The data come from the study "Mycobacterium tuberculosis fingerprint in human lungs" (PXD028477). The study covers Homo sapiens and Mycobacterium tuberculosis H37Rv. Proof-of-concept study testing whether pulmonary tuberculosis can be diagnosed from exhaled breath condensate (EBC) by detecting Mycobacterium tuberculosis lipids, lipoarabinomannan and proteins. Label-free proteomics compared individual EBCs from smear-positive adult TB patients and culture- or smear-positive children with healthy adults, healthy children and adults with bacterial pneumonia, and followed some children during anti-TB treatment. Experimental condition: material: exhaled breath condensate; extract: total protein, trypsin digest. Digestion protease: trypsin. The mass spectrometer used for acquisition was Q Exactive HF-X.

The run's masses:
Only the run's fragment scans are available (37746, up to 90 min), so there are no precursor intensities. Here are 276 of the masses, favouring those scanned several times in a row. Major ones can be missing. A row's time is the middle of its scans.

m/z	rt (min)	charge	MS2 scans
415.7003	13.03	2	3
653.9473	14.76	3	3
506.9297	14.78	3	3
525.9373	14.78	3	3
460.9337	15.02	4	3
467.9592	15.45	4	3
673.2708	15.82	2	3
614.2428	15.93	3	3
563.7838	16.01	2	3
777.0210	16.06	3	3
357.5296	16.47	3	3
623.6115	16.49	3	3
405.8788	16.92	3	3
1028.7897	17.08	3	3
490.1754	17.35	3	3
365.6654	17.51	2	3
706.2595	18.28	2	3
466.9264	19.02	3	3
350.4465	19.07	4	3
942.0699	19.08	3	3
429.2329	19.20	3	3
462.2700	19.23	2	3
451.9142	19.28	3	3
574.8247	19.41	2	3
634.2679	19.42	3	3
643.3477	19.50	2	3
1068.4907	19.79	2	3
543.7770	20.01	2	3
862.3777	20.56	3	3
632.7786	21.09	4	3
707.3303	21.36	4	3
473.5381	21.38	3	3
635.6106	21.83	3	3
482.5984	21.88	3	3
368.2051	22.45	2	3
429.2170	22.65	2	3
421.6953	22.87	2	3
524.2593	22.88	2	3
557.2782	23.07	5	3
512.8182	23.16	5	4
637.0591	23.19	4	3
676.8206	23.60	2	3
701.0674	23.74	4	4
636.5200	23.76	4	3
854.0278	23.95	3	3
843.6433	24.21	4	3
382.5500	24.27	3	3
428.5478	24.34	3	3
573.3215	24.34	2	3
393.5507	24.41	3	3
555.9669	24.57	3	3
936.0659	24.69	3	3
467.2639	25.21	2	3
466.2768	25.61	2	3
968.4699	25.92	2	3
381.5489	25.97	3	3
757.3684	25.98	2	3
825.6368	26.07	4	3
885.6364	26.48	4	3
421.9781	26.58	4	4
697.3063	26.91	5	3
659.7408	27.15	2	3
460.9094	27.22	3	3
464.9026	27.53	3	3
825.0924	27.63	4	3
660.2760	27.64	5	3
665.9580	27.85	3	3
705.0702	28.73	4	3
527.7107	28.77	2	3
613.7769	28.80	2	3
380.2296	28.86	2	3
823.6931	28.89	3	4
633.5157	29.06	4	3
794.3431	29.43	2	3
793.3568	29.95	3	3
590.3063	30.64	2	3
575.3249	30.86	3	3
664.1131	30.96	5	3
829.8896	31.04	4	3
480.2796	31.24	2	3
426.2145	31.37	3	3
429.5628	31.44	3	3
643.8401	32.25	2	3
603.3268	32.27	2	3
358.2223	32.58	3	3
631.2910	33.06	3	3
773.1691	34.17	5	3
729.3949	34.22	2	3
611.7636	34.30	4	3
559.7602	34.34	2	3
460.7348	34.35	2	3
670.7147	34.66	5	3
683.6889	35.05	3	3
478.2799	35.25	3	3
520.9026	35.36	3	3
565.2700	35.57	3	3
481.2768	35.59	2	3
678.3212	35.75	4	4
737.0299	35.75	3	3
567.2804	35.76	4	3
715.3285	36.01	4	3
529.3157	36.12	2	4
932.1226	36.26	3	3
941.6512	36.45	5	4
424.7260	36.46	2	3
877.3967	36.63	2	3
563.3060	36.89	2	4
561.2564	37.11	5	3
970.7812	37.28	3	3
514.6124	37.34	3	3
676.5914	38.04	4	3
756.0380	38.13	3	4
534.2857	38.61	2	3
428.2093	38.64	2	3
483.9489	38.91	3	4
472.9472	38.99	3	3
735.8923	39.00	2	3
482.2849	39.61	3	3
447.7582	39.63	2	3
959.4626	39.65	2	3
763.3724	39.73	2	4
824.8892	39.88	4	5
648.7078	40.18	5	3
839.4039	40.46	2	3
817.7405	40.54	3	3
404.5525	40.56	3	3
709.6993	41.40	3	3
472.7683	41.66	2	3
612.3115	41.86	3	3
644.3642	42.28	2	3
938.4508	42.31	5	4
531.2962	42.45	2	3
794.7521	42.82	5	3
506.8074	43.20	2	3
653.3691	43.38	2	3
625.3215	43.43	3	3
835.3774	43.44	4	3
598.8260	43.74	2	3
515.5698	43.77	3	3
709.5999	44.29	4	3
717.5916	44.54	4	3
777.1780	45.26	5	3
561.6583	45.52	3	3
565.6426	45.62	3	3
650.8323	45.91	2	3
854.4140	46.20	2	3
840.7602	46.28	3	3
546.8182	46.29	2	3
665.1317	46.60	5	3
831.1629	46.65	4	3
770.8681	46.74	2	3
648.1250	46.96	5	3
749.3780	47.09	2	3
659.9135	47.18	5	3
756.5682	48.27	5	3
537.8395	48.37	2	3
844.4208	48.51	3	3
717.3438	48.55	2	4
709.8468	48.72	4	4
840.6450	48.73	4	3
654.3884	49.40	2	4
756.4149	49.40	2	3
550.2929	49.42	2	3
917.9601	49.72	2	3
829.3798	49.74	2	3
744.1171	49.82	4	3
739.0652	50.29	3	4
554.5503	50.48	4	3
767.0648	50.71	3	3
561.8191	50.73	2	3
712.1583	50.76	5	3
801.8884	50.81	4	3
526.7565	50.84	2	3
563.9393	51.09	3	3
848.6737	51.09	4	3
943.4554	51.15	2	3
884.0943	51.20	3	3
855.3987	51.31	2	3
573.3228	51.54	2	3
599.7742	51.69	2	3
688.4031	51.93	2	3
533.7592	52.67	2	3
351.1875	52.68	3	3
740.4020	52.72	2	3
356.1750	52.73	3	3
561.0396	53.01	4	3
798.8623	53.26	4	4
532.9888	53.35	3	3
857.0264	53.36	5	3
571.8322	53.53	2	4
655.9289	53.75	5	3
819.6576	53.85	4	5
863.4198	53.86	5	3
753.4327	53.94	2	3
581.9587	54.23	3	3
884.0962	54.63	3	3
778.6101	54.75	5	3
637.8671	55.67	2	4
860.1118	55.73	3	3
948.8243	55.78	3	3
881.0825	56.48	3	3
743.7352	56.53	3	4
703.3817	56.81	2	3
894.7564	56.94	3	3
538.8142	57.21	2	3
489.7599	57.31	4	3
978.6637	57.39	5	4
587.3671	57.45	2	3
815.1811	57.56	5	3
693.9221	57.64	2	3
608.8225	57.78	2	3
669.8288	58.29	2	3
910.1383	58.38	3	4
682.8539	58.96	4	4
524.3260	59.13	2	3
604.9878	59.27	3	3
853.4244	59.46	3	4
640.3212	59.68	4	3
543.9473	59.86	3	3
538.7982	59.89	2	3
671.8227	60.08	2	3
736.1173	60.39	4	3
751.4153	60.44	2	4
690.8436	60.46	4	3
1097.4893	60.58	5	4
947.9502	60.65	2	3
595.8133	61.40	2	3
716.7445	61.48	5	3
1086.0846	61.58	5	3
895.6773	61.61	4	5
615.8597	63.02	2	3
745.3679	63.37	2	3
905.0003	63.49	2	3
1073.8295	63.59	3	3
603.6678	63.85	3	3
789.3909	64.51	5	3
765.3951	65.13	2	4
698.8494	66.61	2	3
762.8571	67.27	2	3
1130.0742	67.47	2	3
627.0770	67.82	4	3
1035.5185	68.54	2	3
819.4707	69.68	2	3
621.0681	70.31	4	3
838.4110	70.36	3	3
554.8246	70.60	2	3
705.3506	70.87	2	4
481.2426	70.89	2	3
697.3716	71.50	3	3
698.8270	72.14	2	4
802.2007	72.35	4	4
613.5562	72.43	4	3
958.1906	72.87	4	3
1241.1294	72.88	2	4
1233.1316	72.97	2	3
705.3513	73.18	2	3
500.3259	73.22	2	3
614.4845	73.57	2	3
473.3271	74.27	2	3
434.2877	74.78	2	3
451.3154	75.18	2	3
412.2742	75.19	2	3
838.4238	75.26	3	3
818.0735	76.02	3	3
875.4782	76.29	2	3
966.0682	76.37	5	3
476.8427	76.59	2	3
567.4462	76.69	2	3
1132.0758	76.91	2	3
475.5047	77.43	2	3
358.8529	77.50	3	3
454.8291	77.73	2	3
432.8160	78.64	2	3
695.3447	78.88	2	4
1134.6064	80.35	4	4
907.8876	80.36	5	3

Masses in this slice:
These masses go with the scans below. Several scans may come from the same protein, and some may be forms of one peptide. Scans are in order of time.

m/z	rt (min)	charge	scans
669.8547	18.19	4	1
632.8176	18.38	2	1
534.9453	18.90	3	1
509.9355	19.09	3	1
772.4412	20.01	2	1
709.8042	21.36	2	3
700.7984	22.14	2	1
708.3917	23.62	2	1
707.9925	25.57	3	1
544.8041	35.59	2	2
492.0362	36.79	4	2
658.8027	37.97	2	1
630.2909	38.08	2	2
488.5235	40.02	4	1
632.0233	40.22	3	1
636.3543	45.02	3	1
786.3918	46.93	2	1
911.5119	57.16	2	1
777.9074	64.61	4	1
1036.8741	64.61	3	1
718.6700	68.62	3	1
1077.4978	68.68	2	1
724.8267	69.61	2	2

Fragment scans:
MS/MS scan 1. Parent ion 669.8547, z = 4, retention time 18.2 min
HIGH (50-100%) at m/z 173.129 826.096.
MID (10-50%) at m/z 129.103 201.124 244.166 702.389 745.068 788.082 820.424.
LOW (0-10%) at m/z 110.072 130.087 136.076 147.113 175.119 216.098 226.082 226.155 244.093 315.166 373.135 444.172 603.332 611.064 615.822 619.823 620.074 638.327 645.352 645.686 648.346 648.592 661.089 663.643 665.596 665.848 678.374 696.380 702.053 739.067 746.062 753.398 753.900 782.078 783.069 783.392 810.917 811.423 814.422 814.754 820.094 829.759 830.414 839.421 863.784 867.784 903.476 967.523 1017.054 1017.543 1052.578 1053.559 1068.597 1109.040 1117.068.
Peptide call: SLNEEAVKK(cam)DNSVHWERPQKPK, leaning
Protein: Alpha-2-macroglobulin (A2M, P01023), if the peptide is right
What each peak is: 173.129: a2 | 826.096: y20^3 | 201.124: b2 | 129.103: y1-H2O | 788.082: y19^3 | 745.068: y18^3 | 244.166: y2 | 702.389: y17^3 M+1 | 620.074: y20^4 M+1 | 244.093: int NE | 702.053: y17^3 | 903.476: y14^2 | 967.523: y15^2 | 645.686: y15^3 M+1 | 603.332: y9^2 | 678.374: y16^3 | 811.423: y13^2 M+1 | 619.823: y20^4 | 665.848: parent-NH3^4 M+1 | 110.072: immonium H | 147.113: y1 | 373.135: int NEE | 226.155: y2-H2O | 444.172: int NEEA | 645.352: y15^3 | 696.380: y11^2 | 753.900: y12^2 M+1 | 1068.597: y8 | 810.917: y13^2 | 1017.054: y16^2 | 216.098: int NE-CO | 665.596: parent-NH3^4 | 753.398: y12^2 | 1052.578: y17^2 | 130.087: y1-NH3 | 863.784: y21^3 | 226.082: int NE-H2O | 315.166: b3

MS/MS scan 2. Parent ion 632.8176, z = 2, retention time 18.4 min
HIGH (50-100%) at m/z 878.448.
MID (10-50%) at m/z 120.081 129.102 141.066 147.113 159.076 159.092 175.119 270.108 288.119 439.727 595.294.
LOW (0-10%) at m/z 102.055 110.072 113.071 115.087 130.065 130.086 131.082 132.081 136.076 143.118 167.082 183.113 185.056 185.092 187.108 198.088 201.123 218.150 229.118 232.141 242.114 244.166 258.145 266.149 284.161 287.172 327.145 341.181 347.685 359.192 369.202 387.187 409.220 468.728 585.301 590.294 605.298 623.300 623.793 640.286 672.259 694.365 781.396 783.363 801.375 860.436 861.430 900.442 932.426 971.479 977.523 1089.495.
Peptide call: GTEVPSVPEHGR, confident
Protein: Alpha-2-macroglobulin (A2M, P01023)
What each peak is: 878.448: y8 | 270.108: b3-H2O | 595.294: y5 | 288.119: b3 | 439.727: y8^2 | 141.066: b2-H2O | 175.119: y1 | 159.076: b2 | 102.055: immonium E | 110.072: immonium H | 781.396: y7 | 369.202: y3 | 359.192: a4 | 266.149: int VPS-H2O | 694.365: y6 | 201.123: int EV-CO | 977.523: y9 | 387.187: b4 | 185.092: int PS | 131.082: a2 | 167.082: int PS-H2O | 284.161: int VPS | 229.118: int EV | 860.436: y8-H2O | 347.685: y6^2 | 187.108: int SV | 232.141: y2

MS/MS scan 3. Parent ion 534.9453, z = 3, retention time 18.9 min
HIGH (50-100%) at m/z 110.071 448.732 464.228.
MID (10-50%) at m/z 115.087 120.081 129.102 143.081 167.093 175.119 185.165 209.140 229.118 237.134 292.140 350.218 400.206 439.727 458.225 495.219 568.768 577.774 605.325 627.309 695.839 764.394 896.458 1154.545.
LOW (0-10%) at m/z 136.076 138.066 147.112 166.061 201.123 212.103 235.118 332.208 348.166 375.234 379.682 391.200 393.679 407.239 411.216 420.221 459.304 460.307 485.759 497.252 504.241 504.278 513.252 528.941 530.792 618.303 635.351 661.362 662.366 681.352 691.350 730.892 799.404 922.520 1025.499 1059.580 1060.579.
Peptide call: unidentified

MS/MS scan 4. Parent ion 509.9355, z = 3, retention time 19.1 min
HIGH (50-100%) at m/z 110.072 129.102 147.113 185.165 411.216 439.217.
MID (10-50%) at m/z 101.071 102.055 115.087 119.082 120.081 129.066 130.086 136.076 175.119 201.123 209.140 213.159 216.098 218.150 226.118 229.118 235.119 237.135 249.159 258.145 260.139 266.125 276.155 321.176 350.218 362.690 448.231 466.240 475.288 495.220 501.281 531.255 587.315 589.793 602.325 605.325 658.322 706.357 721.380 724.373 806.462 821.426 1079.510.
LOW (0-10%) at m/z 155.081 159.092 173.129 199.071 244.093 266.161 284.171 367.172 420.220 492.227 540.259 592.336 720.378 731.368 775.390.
Peptide call: unknown

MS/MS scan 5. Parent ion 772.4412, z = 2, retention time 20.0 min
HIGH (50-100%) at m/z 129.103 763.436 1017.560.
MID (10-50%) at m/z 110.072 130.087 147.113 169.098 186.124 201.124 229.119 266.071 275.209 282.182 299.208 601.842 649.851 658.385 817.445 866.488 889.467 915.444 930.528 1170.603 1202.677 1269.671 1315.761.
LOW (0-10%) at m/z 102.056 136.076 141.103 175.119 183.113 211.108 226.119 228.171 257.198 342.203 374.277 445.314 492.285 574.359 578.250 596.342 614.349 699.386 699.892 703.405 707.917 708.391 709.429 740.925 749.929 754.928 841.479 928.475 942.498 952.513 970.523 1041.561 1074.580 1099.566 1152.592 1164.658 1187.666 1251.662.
Peptide call: EVLK(cam)SLNEEAVKK, leaning
Protein: Alpha-2-macroglobulin (A2M, P01023), if the peptide is right
What each peak is: 129.103: y1-H2O | 1017.560: y9 | 763.436: parent-H2O^2 | 275.209: y2 | 658.385: y11^2 | 229.119: b2 | 201.124: a2 | 601.842: y10^2 | 147.113: y1 | 1202.677: y10 | 1170.603: b10 | 930.528: y8 | 1269.671: b11 | 817.445: y7 | 130.087: y1-NH3 | 1315.761: y11 | 299.208: int LK(cam) | 445.314: y4 | 257.198: y2-H2O | 374.277: y3 | 228.171: int VK | 1099.566: b9 | 970.523: b8 | 574.359: y5 | 1152.592: b10-H2O | 614.349: b5 | 211.108: b2-H2O | 102.056: a1 | 1251.662: b11-H2O | 707.917: y12^2 | 709.429: b6-H2O | 841.479: b7 | 703.405: y6 | 596.342: b5-H2O | 699.892: b12^2 M+1 | 342.203: b3 | 952.513: b8-H2O | 699.386: b12^2

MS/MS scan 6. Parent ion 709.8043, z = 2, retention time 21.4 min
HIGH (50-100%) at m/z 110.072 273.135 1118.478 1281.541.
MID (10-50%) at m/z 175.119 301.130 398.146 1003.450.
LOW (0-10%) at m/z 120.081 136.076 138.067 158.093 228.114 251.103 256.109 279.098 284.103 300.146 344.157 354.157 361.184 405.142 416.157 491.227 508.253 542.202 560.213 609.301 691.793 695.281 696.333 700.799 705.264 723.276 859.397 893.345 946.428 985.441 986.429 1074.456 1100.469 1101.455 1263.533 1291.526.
Peptide call: HYDGSYSTFGER, confident
Protein: Alpha-2-macroglobulin (A2M, P01023)
What each peak is: 110.072: immonium H | 1118.478: y10 | 1281.541: y11 | 273.135: a2 | 301.130: b2 | 1003.450: y9 | 398.146: b3-H2O | 175.119: y1 | 700.799: parent-H2O^2 | 696.333: y6 | 859.397: y7 | 136.076: immonium Y | 946.428: y8 | 416.157: b3 | 1100.469: y10-H2O | 1101.455: y10-NH3 | 609.301: y5 | 1263.533: y11-H2O | 508.253: y4 | 361.184: y3 | 985.441: y9-H2O | 491.227: y4-NH3 | 344.157: y3-NH3 | 542.202: b5-H2O | 158.093: y1-NH3 | 251.103: int SY | 560.213: b5 | 723.276: b6 | 893.345: b8-H2O | 986.429: y9-NH3 | 695.281: a6 | 279.098: int YD | 120.081: immonium F | 705.264: b6-H2O

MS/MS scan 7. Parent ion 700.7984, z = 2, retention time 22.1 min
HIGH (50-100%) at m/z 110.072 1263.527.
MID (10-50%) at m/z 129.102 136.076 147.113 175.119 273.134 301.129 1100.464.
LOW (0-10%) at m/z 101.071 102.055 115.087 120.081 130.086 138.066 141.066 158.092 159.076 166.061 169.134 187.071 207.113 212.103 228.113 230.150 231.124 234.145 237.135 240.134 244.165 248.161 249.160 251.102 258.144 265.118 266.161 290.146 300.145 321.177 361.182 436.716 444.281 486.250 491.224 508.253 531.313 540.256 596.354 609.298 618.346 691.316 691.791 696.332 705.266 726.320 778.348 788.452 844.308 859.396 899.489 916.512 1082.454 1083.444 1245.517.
Compared with scan 6, the neutral mass is about 18.01 Da lighter. Recurring here: scan 6's b2, y1, y3, y4, y5, y6 and y7. Moved by the same mass: scan 6's b6 to 705.266, y10 to 1100.464, y11 to 1263.527.
Peptide call: HYD(-h2o)GSYSTFGER, tentative or HYDGS(-h2o)YSTFGER, doubtful
Protein: Alpha-2-macroglobulin (A2M, P01023)
What each peak is (top candidate): 110.072: immonium H | 1263.527: y11 | 1100.464: y10 | 136.076: immonium Y | 273.134: a2 | 301.129: b2 | 175.119: y1 | 691.791: parent-H2O^2 | 120.081: immonium F | 159.076: int GE-CO | 696.332: y6 | 187.071: int GE | 859.396: y7 | 251.102: int SY | 1245.517: y11-H2O | 102.055: immonium E | 508.253: y4 | 1082.454: y10-H2O | 609.298: y5 | 158.092: y1-NH3 | 361.182: y3 | 1083.444: y10-NH3 | 491.224: y4-NH3 | 705.266: b6

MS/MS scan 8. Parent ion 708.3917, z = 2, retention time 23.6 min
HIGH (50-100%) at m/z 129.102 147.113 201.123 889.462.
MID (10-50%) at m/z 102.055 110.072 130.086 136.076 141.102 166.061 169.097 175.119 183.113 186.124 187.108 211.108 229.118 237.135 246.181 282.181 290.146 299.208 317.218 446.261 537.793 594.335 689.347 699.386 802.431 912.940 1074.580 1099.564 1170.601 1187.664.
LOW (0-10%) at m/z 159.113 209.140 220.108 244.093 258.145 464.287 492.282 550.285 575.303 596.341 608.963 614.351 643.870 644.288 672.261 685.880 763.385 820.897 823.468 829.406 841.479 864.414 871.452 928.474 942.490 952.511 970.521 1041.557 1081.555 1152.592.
Peptide call: EVLK(cam)SLNEEAVK, fairly confident
Protein: Alpha-2-macroglobulin (A2M, P01023)
What each peak is: 889.462: y8 | 147.113: y1 | 201.123: a2 | 129.102: y1-H2O | 699.386: parent-H2O^2 | 229.118: b2 | 594.335: y10^2 | 1074.580: y9 | 130.086: y1-NH3 | 537.793: y9^2 | 246.181: y2 | 1187.664: y10 | 317.218: y3 | 802.431: y7 | 689.347: y6 | 1170.601: b10 | 102.055: a1 | 211.108: b2-H2O | 299.208: y3-H2O | 446.261: y4 | 1099.564: b9 | 970.521: b8 | 871.452: y8-H2O | 643.870: y11^2 | 1152.592: b10-H2O | 952.511: b8-H2O | 823.468: b7-H2O | 596.341: b5-H2O | 575.303: y5 | 1081.555: b9-H2O | 614.351: b5 | 841.479: b7 | 244.093: int NE | 550.285: b9^2

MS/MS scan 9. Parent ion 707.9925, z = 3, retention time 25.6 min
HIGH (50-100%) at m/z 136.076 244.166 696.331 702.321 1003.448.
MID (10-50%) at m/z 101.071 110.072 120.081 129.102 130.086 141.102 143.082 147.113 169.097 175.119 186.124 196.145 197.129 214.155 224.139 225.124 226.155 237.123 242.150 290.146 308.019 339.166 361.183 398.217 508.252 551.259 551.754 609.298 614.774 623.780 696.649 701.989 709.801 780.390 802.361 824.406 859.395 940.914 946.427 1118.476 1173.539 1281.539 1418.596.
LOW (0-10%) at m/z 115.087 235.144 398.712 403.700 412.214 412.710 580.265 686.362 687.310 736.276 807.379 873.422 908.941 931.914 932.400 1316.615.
Relative to scan 6, this peptide measures about 703.36 Da heavier. The peaks in common include scan 6's y4, y5, y6, y7, y8, y9, y10 and y11.
Peptide call: QLNYK(cam)HYDGSYSTFGER, fairly confident
Protein: Alpha-2-macroglobulin (A2M, P01023)
What each peak is: 136.076: immonium Y | 696.331: y6 | 702.321: parent-NH3^3 | 1003.448: y9 | 1118.476: y10 | 110.072: immonium H | 609.298: y5 | 859.395: y7 | 214.155: a2 | 175.119: y1 | 1281.539: y11 | 508.252: y4 | 551.754: b8-NH3^2 | 701.989: parent-H2O^3 | 940.914: y15^2 | 1418.596: y12 | 361.183: y3 | 339.166: b3-NH3 | 946.427: y8 | 101.071: a1 | 802.361: y13^2 | 551.259: b8-H2O^2 | 709.801: y12^2 | 225.124: b2-NH3 | 623.780: b10-NH3^2 | 120.081: immonium F | 224.139: b2-H2O | 824.406: b6-NH3 | 242.150: b2 | 932.400: y15-NH3^2 | 412.710: b6-NH3^2 | 686.362: b5-H2O | 580.265: b9-NH3^2 | 412.214: b6-H2O^2 | 931.914: y15-H2O^2

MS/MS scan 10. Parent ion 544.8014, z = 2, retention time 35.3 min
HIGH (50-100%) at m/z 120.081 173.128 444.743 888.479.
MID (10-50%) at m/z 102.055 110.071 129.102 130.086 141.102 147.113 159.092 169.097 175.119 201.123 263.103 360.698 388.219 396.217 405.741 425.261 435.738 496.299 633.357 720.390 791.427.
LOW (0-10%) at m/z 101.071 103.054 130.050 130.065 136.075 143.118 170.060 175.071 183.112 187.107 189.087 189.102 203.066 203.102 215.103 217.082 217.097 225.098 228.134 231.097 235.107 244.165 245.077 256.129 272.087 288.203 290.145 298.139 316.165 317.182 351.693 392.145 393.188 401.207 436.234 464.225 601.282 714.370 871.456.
Peptide call: SLPASHAHLR, confident
Protein: Alpha-2-macroglobulin (A2M, P01023)
What each peak is: 444.743: y8^2 | 888.479: y8 | 173.128: a2 | 720.390: y6 | 360.698: y6^2 | 175.119: y1 | 791.427: y7 | 496.299: y4 | 396.217: y7^2 | 633.357: y5 | 169.097: int PA | 435.738: y8-H2O^2 | 110.071: immonium H | 201.123: b2 | 141.102: int PA-CO | 425.261: y3 | 317.182: y5^2 | 256.129: int PAS | 871.456: y8-NH3 | 288.203: y2 | 351.693: y6-H2O^2 | 225.098: int SH | 436.234: y8-NH3^2 | 464.225: int PASHA | 393.188: int PASH | 183.112: b2-H2O | 601.282: int PASHAH | 401.207: b8^2

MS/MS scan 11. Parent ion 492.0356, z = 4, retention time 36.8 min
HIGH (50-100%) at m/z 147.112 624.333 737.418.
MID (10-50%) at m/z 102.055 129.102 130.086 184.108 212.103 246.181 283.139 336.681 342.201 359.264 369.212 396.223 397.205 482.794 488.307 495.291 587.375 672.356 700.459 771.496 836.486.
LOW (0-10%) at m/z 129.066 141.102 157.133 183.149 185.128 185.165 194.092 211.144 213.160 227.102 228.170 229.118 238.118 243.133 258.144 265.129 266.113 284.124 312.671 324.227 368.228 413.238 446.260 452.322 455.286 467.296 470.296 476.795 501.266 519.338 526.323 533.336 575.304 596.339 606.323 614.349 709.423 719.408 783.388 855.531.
Peptide call: K(cam)DTVIKPLLVEPEGLEK, tentative or (cam)-KDTVIKPLLVEPEGLEK, doubtful or KD(cam)TVIKPLLVEPEGLEK, doubtful
Protein: Alpha-2-macroglobulin (A2M, P01023), if the peptide is right
What each peak is (top candidate): 147.112: y1 | 130.086: y1-NH3 | 129.102: y1-H2O | 836.486: b15-H2O^2 | 672.356: y6 | 102.055: immonium E | 283.139: b2-H2O | 342.201: int LVE | 397.205: int PEGL | 336.681: y6^2 | 614.349: b5 | 446.260: y4 | 284.124: b2-NH3 | 533.336: b9^2 | 452.322: int IKPL | 324.227: int PLL | 575.304: y5 | 501.266: b4 | 455.286: int LLVE | 783.388: y7-H2O | 476.795: b8^2 | 596.339: b5-H2O | 258.144: y2-H2O

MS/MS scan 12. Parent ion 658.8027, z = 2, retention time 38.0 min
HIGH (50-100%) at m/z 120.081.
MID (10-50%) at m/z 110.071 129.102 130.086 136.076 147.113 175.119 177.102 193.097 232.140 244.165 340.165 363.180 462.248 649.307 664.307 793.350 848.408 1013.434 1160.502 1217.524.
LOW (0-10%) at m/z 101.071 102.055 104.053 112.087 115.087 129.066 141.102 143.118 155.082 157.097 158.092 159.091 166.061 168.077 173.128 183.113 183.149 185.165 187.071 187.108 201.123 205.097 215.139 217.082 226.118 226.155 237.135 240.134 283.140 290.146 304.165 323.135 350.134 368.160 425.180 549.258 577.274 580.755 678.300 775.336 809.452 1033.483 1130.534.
Peptide call: unidentified

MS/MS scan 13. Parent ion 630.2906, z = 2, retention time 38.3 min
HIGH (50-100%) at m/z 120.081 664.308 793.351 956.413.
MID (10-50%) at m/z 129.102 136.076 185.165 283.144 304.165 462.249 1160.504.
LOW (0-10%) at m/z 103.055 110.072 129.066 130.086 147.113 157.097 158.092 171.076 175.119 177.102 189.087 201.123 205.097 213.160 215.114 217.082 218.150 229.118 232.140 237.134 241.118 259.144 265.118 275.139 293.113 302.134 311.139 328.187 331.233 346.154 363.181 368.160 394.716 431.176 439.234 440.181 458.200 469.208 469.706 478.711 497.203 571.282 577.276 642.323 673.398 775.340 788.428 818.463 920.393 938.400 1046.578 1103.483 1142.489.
Peptide call: VGFYESDVMGR, confident
Protein: Alpha-2-macroglobulin (A2M, P01023)
What each peak is: 120.081: immonium F | 793.351: y7 | 956.413: y8 | 664.308: y6 | 136.076: immonium Y | 1160.504: y10 | 462.249: y4 | 283.144: int FY-CO | 304.165: b3 | 129.102: a2 | 577.276: y5 | 775.340: y7-H2O | 293.113: int YE | 1103.483: y9 | 363.181: y3 | 157.097: b2 | 175.119: y1 | 232.140: y2 | 177.102: int GF-CO | 311.139: int FY | 265.118: int YE-CO | 217.082: int ES | 189.087: int ES-CO | 368.160: int GFY | 205.097: int GF | 346.154: y3-NH3 | 469.706: y8-H2O^2 | 302.134: int SDV | 938.400: y8-H2O | 215.114: y2-NH3 | 158.092: y1-NH3 | 478.711: y8^2 | 497.203: int GFYE | 1142.489: y10-H2O | 431.176: int ESDV | 440.181: int FYE

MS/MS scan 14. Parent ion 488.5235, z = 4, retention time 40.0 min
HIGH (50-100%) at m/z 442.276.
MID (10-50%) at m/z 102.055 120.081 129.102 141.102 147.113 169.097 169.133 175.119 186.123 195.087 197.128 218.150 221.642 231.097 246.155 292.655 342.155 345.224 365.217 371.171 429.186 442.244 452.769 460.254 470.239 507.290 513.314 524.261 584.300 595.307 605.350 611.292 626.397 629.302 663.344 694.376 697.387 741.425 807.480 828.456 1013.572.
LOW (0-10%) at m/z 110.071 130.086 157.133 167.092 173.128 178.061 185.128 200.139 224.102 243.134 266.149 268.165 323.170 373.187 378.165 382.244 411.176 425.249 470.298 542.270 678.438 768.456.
Peptide call: GHFSISIPVK(cam)SDIAPVAR, fairly confident
Protein: Alpha-2-macroglobulin (A2M, P01023)
What each peak is: 442.276: y4 | 195.087: b2 | 828.456: y8 | 605.350: y11^2 | 611.292: b6-H2O | 221.642: y4^2 | 169.133: int PV-CO | 629.302: b6 | 584.300: int PVK(cam)SD | 342.155: b3 | 507.290: y9^2 | 175.119: y1 | 169.097: int AP | 1013.572: y9 | 345.224: y3 | 120.081: immonium F | 141.102: int AP-CO | 513.314: y5 | 626.397: y6 | 524.261: b5-H2O | 697.387: int PVK(cam)SDI | 197.128: int PV | 429.186: b4 | 741.425: y7 | 246.155: y2 | 663.344: b12^2 | 110.071: immonium H | 157.133: int IA-CO | 411.176: b4-H2O | 382.244: int PVK(cam) | 167.092: a2 | 268.165: int APV | 185.128: int IA | 542.270: b5 | 425.249: y4-NH3

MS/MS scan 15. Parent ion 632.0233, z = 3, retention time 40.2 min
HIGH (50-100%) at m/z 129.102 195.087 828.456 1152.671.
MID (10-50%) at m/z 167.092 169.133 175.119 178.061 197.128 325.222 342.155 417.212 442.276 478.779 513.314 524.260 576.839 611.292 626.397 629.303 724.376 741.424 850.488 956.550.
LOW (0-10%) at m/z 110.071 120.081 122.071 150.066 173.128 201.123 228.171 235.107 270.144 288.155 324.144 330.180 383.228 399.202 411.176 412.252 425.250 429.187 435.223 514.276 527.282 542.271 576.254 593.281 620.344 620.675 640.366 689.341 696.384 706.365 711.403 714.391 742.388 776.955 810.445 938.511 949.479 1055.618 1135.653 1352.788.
Against scan 14, this peptide measures about 57.02 Da lighter. The peaks in common include that scan's b5, b6, y1, y4, y5, y6, y7 and y8. Shifted by that mass, divided by the ion's charge: scan 14's y9 to 956.550, y9^2 to 478.779, y11^2 to 576.839.
Peptide call: GHFSISIPVKSDIAPVAR, confident
Protein: Alpha-2-macroglobulin (A2M, P01023)
What each peak is: 195.087: b2 | 828.456: y8 | 1152.671: y11 | 626.397: y6 | 956.550: y9 | 576.839: y11^2 | 167.092: a2 | 342.155: b3 | 513.314: y5 | 741.424: y7 | 442.276: y4 | 478.779: y9^2 | 724.376: b7-H2O | 611.292: b6-H2O | 169.133: int PV-CO | 175.119: y1 | 629.303: b6 | 524.260: b5-H2O | 850.488: y16^2 | 197.128: int PV | 325.222: int PVK | 1055.618: y10 | 270.144: int SIS-H2O | 429.187: b4 | 110.071: immonium H | 201.123: int SI | 776.955: y15^2 | 742.388: b7 | 173.128: int SI-CO | 288.155: int SIS | 411.176: b4-H2O | 120.081: immonium F | 324.144: b3-H2O | 425.250: y4-NH3 | 435.223: int FSIS | 527.282: int PVKSD | 542.271: b5 | 235.107: int FS | 640.366: int PVKSDI | 1352.788: y13 | 714.391: a7 | 228.171: int VK | 514.276: a5 | 810.445: y8-H2O | 938.511: b9 | 412.252: int PVKS | 1135.653: y11-NH3

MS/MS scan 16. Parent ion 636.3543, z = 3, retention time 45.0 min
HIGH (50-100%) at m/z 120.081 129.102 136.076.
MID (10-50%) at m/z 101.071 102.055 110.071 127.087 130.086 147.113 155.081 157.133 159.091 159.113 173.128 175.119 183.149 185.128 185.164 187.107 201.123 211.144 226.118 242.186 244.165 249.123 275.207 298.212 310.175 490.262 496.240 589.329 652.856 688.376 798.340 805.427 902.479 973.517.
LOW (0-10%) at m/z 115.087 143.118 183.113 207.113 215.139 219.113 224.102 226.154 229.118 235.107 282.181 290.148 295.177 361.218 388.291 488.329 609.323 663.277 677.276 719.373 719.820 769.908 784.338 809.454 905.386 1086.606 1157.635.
Peptide call: ALLAYAFALAGNQDK(cam)RK, leaning
Protein: Alpha-2-macroglobulin (A2M, P01023), if the peptide is right
What each peak is: 120.081: immonium F | 129.102: y1-H2O | 136.076: immonium Y | 147.113: y1 | 157.133: a2 | 130.086: y1-NH3 | 185.128: b2 | 973.517: y8 | 101.071: immonium Q | 902.479: y7 | 652.856: y11^2 | 805.427: y14^2 | 688.376: y12^2 | 298.212: b3 | 1086.606: y9 | 769.908: y13^2 | 290.148: int AFA | 1157.635: y10 | 488.329: y3

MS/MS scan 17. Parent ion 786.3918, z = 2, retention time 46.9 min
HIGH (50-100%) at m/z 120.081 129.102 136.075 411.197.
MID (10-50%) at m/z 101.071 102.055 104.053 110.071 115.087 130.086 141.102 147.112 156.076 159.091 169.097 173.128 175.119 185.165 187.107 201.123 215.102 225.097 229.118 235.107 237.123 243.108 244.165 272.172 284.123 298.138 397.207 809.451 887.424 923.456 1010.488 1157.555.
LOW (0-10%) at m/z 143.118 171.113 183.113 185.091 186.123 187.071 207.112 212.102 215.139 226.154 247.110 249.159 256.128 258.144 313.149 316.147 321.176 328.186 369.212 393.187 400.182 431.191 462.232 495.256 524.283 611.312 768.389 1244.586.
Peptide call: VDLSFSPSQSLPASH, confident
Protein: Alpha-2-macroglobulin (A2M, P01023)
What each peak is: 411.197: y4 | 120.081: immonium F | 110.071: immonium H | 923.456: y9 | 1010.488: y10 | 215.102: b2 | 101.071: immonium Q | 156.076: y1 | 243.108: y2 | 397.207: b4-H2O | 187.107: a2 | 298.138: int DLS-H2O | 225.097: y2-H2O | 1157.555: y11 | 1244.586: y12 | 462.232: y9^2 | 611.312: y6 | 328.186: b3 | 316.147: int DLS | 524.283: y5 | 313.149: int PSQ | 393.187: y4-H2O | 256.128: int PAS | 369.212: int SLPA | 400.182: int SPSQ

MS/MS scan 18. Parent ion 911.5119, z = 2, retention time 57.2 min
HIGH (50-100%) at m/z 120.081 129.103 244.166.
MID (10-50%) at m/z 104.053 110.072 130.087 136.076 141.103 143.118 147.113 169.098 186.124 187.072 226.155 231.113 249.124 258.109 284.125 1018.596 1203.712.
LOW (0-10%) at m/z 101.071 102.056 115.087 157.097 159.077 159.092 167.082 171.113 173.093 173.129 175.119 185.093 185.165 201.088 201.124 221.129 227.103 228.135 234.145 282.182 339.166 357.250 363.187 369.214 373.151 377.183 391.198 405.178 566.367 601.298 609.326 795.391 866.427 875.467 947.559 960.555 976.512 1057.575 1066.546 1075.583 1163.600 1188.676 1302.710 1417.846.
Peptide call: GEAFTLK(cam)ATVLNYLPK, fairly confident
Protein: Alpha-2-macroglobulin (A2M, P01023)
What each peak is: 244.166: y2 | 120.081: immonium F | 129.103: y1-H2O | 136.076: immonium Y | 147.113: y1 | 258.109: b3 | 226.155: y2-H2O | 130.087: y1-NH3 | 1018.596: y9 | 187.072: b2 | 231.113: int FT-H2O | 249.124: int FT | 1203.712: y10 | 102.056: immonium E | 357.250: y3 | 201.124: int TV | 947.559: y8 | 875.467: b8 | 1302.710: b12 | 1075.583: b10 | 1057.575: b10-H2O | 976.512: b9 | 201.088: int EA | 228.135: int LN | 377.183: a4 | 1188.676: b11 | 601.298: b6-H2O | 391.198: int LNY | 159.077: a2 | 221.129: int FT-CO | 173.093: int AT | 405.178: b4 | 1417.846: y12 | 173.129: int TV-CO

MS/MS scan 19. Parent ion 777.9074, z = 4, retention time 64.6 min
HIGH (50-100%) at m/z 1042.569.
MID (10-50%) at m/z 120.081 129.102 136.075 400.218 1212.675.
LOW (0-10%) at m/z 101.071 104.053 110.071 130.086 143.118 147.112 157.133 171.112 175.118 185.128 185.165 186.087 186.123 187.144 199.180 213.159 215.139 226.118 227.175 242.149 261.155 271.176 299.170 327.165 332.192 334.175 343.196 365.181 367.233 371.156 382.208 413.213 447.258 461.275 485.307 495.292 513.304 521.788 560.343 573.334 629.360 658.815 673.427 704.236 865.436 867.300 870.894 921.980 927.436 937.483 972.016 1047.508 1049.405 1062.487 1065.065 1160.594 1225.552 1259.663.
Peptide call: LLIYAVLPTGDVIGDSAK(cam)YDVENC(cam)LANK, doubtful
Protein: Alpha-2-macroglobulin (A2M, P01023), if the peptide is right
What each peak is: 136.075: immonium Y | 129.102: y1-H2O | 485.307: b4-H2O | 227.175: b2 | 870.894: y15^2 | 199.180: a2 | 673.427: b6 | 147.112: y1 | 1225.552: y10 | 927.436: y16^2 | 130.086: y1-NH3 | 261.155: y2 | 1062.487: y9 | 332.192: y3

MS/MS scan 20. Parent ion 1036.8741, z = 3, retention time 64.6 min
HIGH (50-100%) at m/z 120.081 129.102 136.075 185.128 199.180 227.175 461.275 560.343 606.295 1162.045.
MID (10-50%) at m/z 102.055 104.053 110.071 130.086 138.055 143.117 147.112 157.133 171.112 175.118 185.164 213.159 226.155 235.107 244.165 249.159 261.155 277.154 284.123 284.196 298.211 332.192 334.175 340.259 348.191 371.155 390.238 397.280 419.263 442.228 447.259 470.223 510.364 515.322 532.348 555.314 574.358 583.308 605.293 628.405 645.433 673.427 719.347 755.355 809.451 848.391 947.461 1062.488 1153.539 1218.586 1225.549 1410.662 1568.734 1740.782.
Peptide call: LLIYAVLPTGDVIGDSAK(cam)YDVENC(cam)LANK, fairly confident
Protein: Alpha-2-macroglobulin (A2M, P01023)
What each peak is: 227.175: b2 | 1162.045: y21^2 | 129.102: y1-H2O | 136.075: immonium Y | 199.180: a2 | 461.275: int LIYA | 348.191: int IYA | 284.196: int AVL | 673.427: b6 | 371.155: int PTGD | 470.223: int PTGDV | 340.259: b3 | 447.259: int IYAV | 147.112: y1 | 334.175: int YAV | 583.308: int PTGDVI | 574.358: b5 | 1740.782: y15 | 1218.586: y22^2 | 332.192: y3 | 1225.549: y10 | 130.086: y1-NH3 | 261.155: y2 | 1153.539: y21-NH3^2 | 719.347: y6 | 947.461: y8 | 1062.488: y9 | 1568.734: y13 | 848.391: y7 | 390.238: int LIY | 645.433: a6 | 1410.662: y11 | 102.055: immonium E

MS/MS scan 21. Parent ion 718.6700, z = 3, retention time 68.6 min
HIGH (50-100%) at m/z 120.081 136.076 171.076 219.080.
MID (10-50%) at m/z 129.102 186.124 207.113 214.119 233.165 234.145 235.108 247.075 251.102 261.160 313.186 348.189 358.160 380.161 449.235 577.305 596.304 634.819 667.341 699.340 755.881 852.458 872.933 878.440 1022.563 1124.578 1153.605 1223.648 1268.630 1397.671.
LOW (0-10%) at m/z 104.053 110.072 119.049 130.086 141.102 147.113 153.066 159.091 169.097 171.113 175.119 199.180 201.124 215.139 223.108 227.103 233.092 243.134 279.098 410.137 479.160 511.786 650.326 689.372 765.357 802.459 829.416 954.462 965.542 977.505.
Peptide call: DMYSFLEDMGLK(cam)AFTNSK, fairly confident
Protein: Alpha-2-macroglobulin (A2M, P01023)
What each peak is: 136.076: immonium Y | 219.080: a2 | 120.081: immonium F | 247.075: b2 | 1022.563: y9 | 233.165: int FL-CO | 235.108: int SF | 667.341: y6 | 852.458: y7 | 207.113: int SF-CO | 755.881: y13^2 | 251.102: int YS | 1268.630: y11 | 129.102: y1-H2O | 348.189: y3 | 449.235: y4 | 596.304: y5 | 1153.605: y10 | 1397.671: y12 | 699.340: y12^2 | 358.160: int LED | 234.145: y2 | 577.305: y10^2 | 634.819: y11^2 | 872.933: y15^2 | 261.160: int FL | 829.416: y14^2 | 104.053: immonium M | 223.108: int YS-CO | 965.542: y8 | 147.113: y1 | 243.134: int LE | 215.139: int LE-CO | 511.786: y9^2 | 410.137: b3 | 954.462: y16^2 | 479.160: b4-H2O | 233.092: int YS-H2O | 130.086: y1-NH3 | 171.113: int GL

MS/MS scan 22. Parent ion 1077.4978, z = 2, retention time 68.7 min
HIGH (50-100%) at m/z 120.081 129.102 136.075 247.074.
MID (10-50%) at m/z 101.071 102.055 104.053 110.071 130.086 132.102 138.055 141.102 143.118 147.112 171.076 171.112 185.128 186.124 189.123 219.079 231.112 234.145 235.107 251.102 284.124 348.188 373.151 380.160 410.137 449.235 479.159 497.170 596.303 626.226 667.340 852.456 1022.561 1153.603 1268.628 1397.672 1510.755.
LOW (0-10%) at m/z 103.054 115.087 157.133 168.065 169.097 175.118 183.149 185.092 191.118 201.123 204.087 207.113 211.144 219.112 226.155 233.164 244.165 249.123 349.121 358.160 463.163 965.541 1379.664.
The same neutral mass as scan 21, at another charge and at about the same time. Recurring here: scan 21's y5, y6, y7, y8, y9, y10, y11 and y12.
Peptide call: DMYSFLEDMGLK(cam)AFTNSK, fairly confident
Protein: Alpha-2-macroglobulin (A2M, P01023)
What each peak is: 136.075: immonium Y | 120.081: immonium F | 129.102: y1-H2O | 247.074: b2 | 479.159: b4-H2O | 219.079: a2 | 667.340: y6 | 1022.561: y9 | 143.118: int GL-CO | 1397.672: y12 | 852.456: y7 | 1268.628: y11 | 410.137: b3 | 449.235: y4 | 596.303: y5 | 1153.603: y10 | 1510.755: y13 | 626.226: b5-H2O | 348.188: y3 | 147.112: y1 | 497.170: b4 | 234.145: y2 | 104.053: immonium M | 102.055: immonium E | 251.102: int YS | 171.112: int GL | 235.107: int SF | 130.086: y1-NH3 | 231.112: int FT-H2O | 249.123: int FT | 965.541: y8 | 358.160: int LED | 219.112: int AF | 1379.664: y12-H2O | 191.118: int AF-CO | 207.113: int SF-CO

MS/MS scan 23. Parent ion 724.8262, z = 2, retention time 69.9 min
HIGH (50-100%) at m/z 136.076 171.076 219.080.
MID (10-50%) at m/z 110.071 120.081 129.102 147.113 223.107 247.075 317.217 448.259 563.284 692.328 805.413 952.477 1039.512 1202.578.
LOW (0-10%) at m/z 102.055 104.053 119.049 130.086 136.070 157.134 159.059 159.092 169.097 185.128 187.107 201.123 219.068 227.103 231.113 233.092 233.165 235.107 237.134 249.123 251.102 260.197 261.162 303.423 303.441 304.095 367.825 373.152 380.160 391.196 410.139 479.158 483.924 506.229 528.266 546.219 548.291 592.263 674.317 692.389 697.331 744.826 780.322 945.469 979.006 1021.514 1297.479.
Relative to scan 22, this peptide measures about 705.34 Da lighter. The peaks in common include scan 22's b2, b3 and y1. Moved by the same mass: that scan's y8 to 260.197 (y2 here), y9 to 317.217 (y3 here), y10 to 448.259 (y4 here), y11 to 563.284 (y5 here), y12 to 692.328 (y6 here).
Peptide call: DMYSFLEDMGLK, confident
Protein: Alpha-2-macroglobulin (A2M, P01023)
What each peak is: 136.076: immonium Y | 219.080: a2 | 247.075: b2 | 1039.512: y9 | 120.081: immonium F | 805.413: y7 | 952.477: y8 | 448.259: y4 | 1202.578: y10 | 692.328: y6 | 129.102: y1-H2O | 317.217: y3 | 563.284: y5 | 147.113: y1 | 223.107: int YS-CO | 479.158: b4-H2O | 130.086: y1-NH3 | 304.095: int DMG | 104.053: immonium M | 410.139: b3 | 233.165: int FL-CO | 251.102: int YS | 235.107: int SF | 674.317: y6-H2O | 233.092: int YS-H2O | 102.055: immonium E | 260.197: y2 | 261.162: int FL

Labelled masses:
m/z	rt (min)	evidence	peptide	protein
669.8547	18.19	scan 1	SLNEEAVKK(cam)DNSVHWERPQKPK (uncertain)	A2M, if the peptide is right
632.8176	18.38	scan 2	GTEVPSVPEHGR	A2M
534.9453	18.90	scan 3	unlabelled	-
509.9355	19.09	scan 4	unlabelled	-
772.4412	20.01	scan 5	EVLK(cam)SLNEEAVKK (uncertain)	A2M, if the peptide is right
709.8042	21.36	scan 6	HYDGSYSTFGER	A2M
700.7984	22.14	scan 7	HYD(-h2o)GSYSTFGER (site uncertain)	A2M
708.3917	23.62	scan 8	EVLK(cam)SLNEEAVK	A2M
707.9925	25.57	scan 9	QLNYK(cam)HYDGSYSTFGER	A2M
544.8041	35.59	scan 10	SLPASHAHLR	A2M
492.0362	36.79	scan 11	K(cam)DTVIKPLLVEPEGLEK (only a guess)	A2M, if the peptide is right
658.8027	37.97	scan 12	unlabelled	-
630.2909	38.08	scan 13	VGFYESDVMGR	A2M
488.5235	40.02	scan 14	GHFSISIPVK(cam)SDIAPVAR	A2M
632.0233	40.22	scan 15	GHFSISIPVKSDIAPVAR	A2M
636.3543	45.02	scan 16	ALLAYAFALAGNQDK(cam)RK (uncertain)	A2M, if the peptide is right
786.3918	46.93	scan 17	VDLSFSPSQSLPASH	A2M
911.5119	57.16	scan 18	GEAFTLK(cam)ATVLNYLPK	A2M
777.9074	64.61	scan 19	LLIYAVLPTGDVIGDSAK(cam)YDVENC(cam)LANK (only a guess)	A2M, if the peptide is right
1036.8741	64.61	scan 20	LLIYAVLPTGDVIGDSAK(cam)YDVENC(cam)LANK	A2M
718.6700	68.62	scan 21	DMYSFLEDMGLK(cam)AFTNSK	A2M
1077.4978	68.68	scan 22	DMYSFLEDMGLK(cam)AFTNSK	A2M
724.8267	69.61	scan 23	DMYSFLEDMGLK	A2M

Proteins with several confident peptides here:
- Scans 2, 6, 7, 8, 9, 10, 13, 14, 15, 17, 18, 20, 21, 22 and 23: 12 peptides of Alpha-2-macroglobulin (A2M, P01023). These scans cover residues 522-586, 665-682, 705-715, 805-820, 884-895, 1015-1031 and 1165-1176 of its 1474 residues. Scans 1, 5, 11, 16 and 19 may belong here too.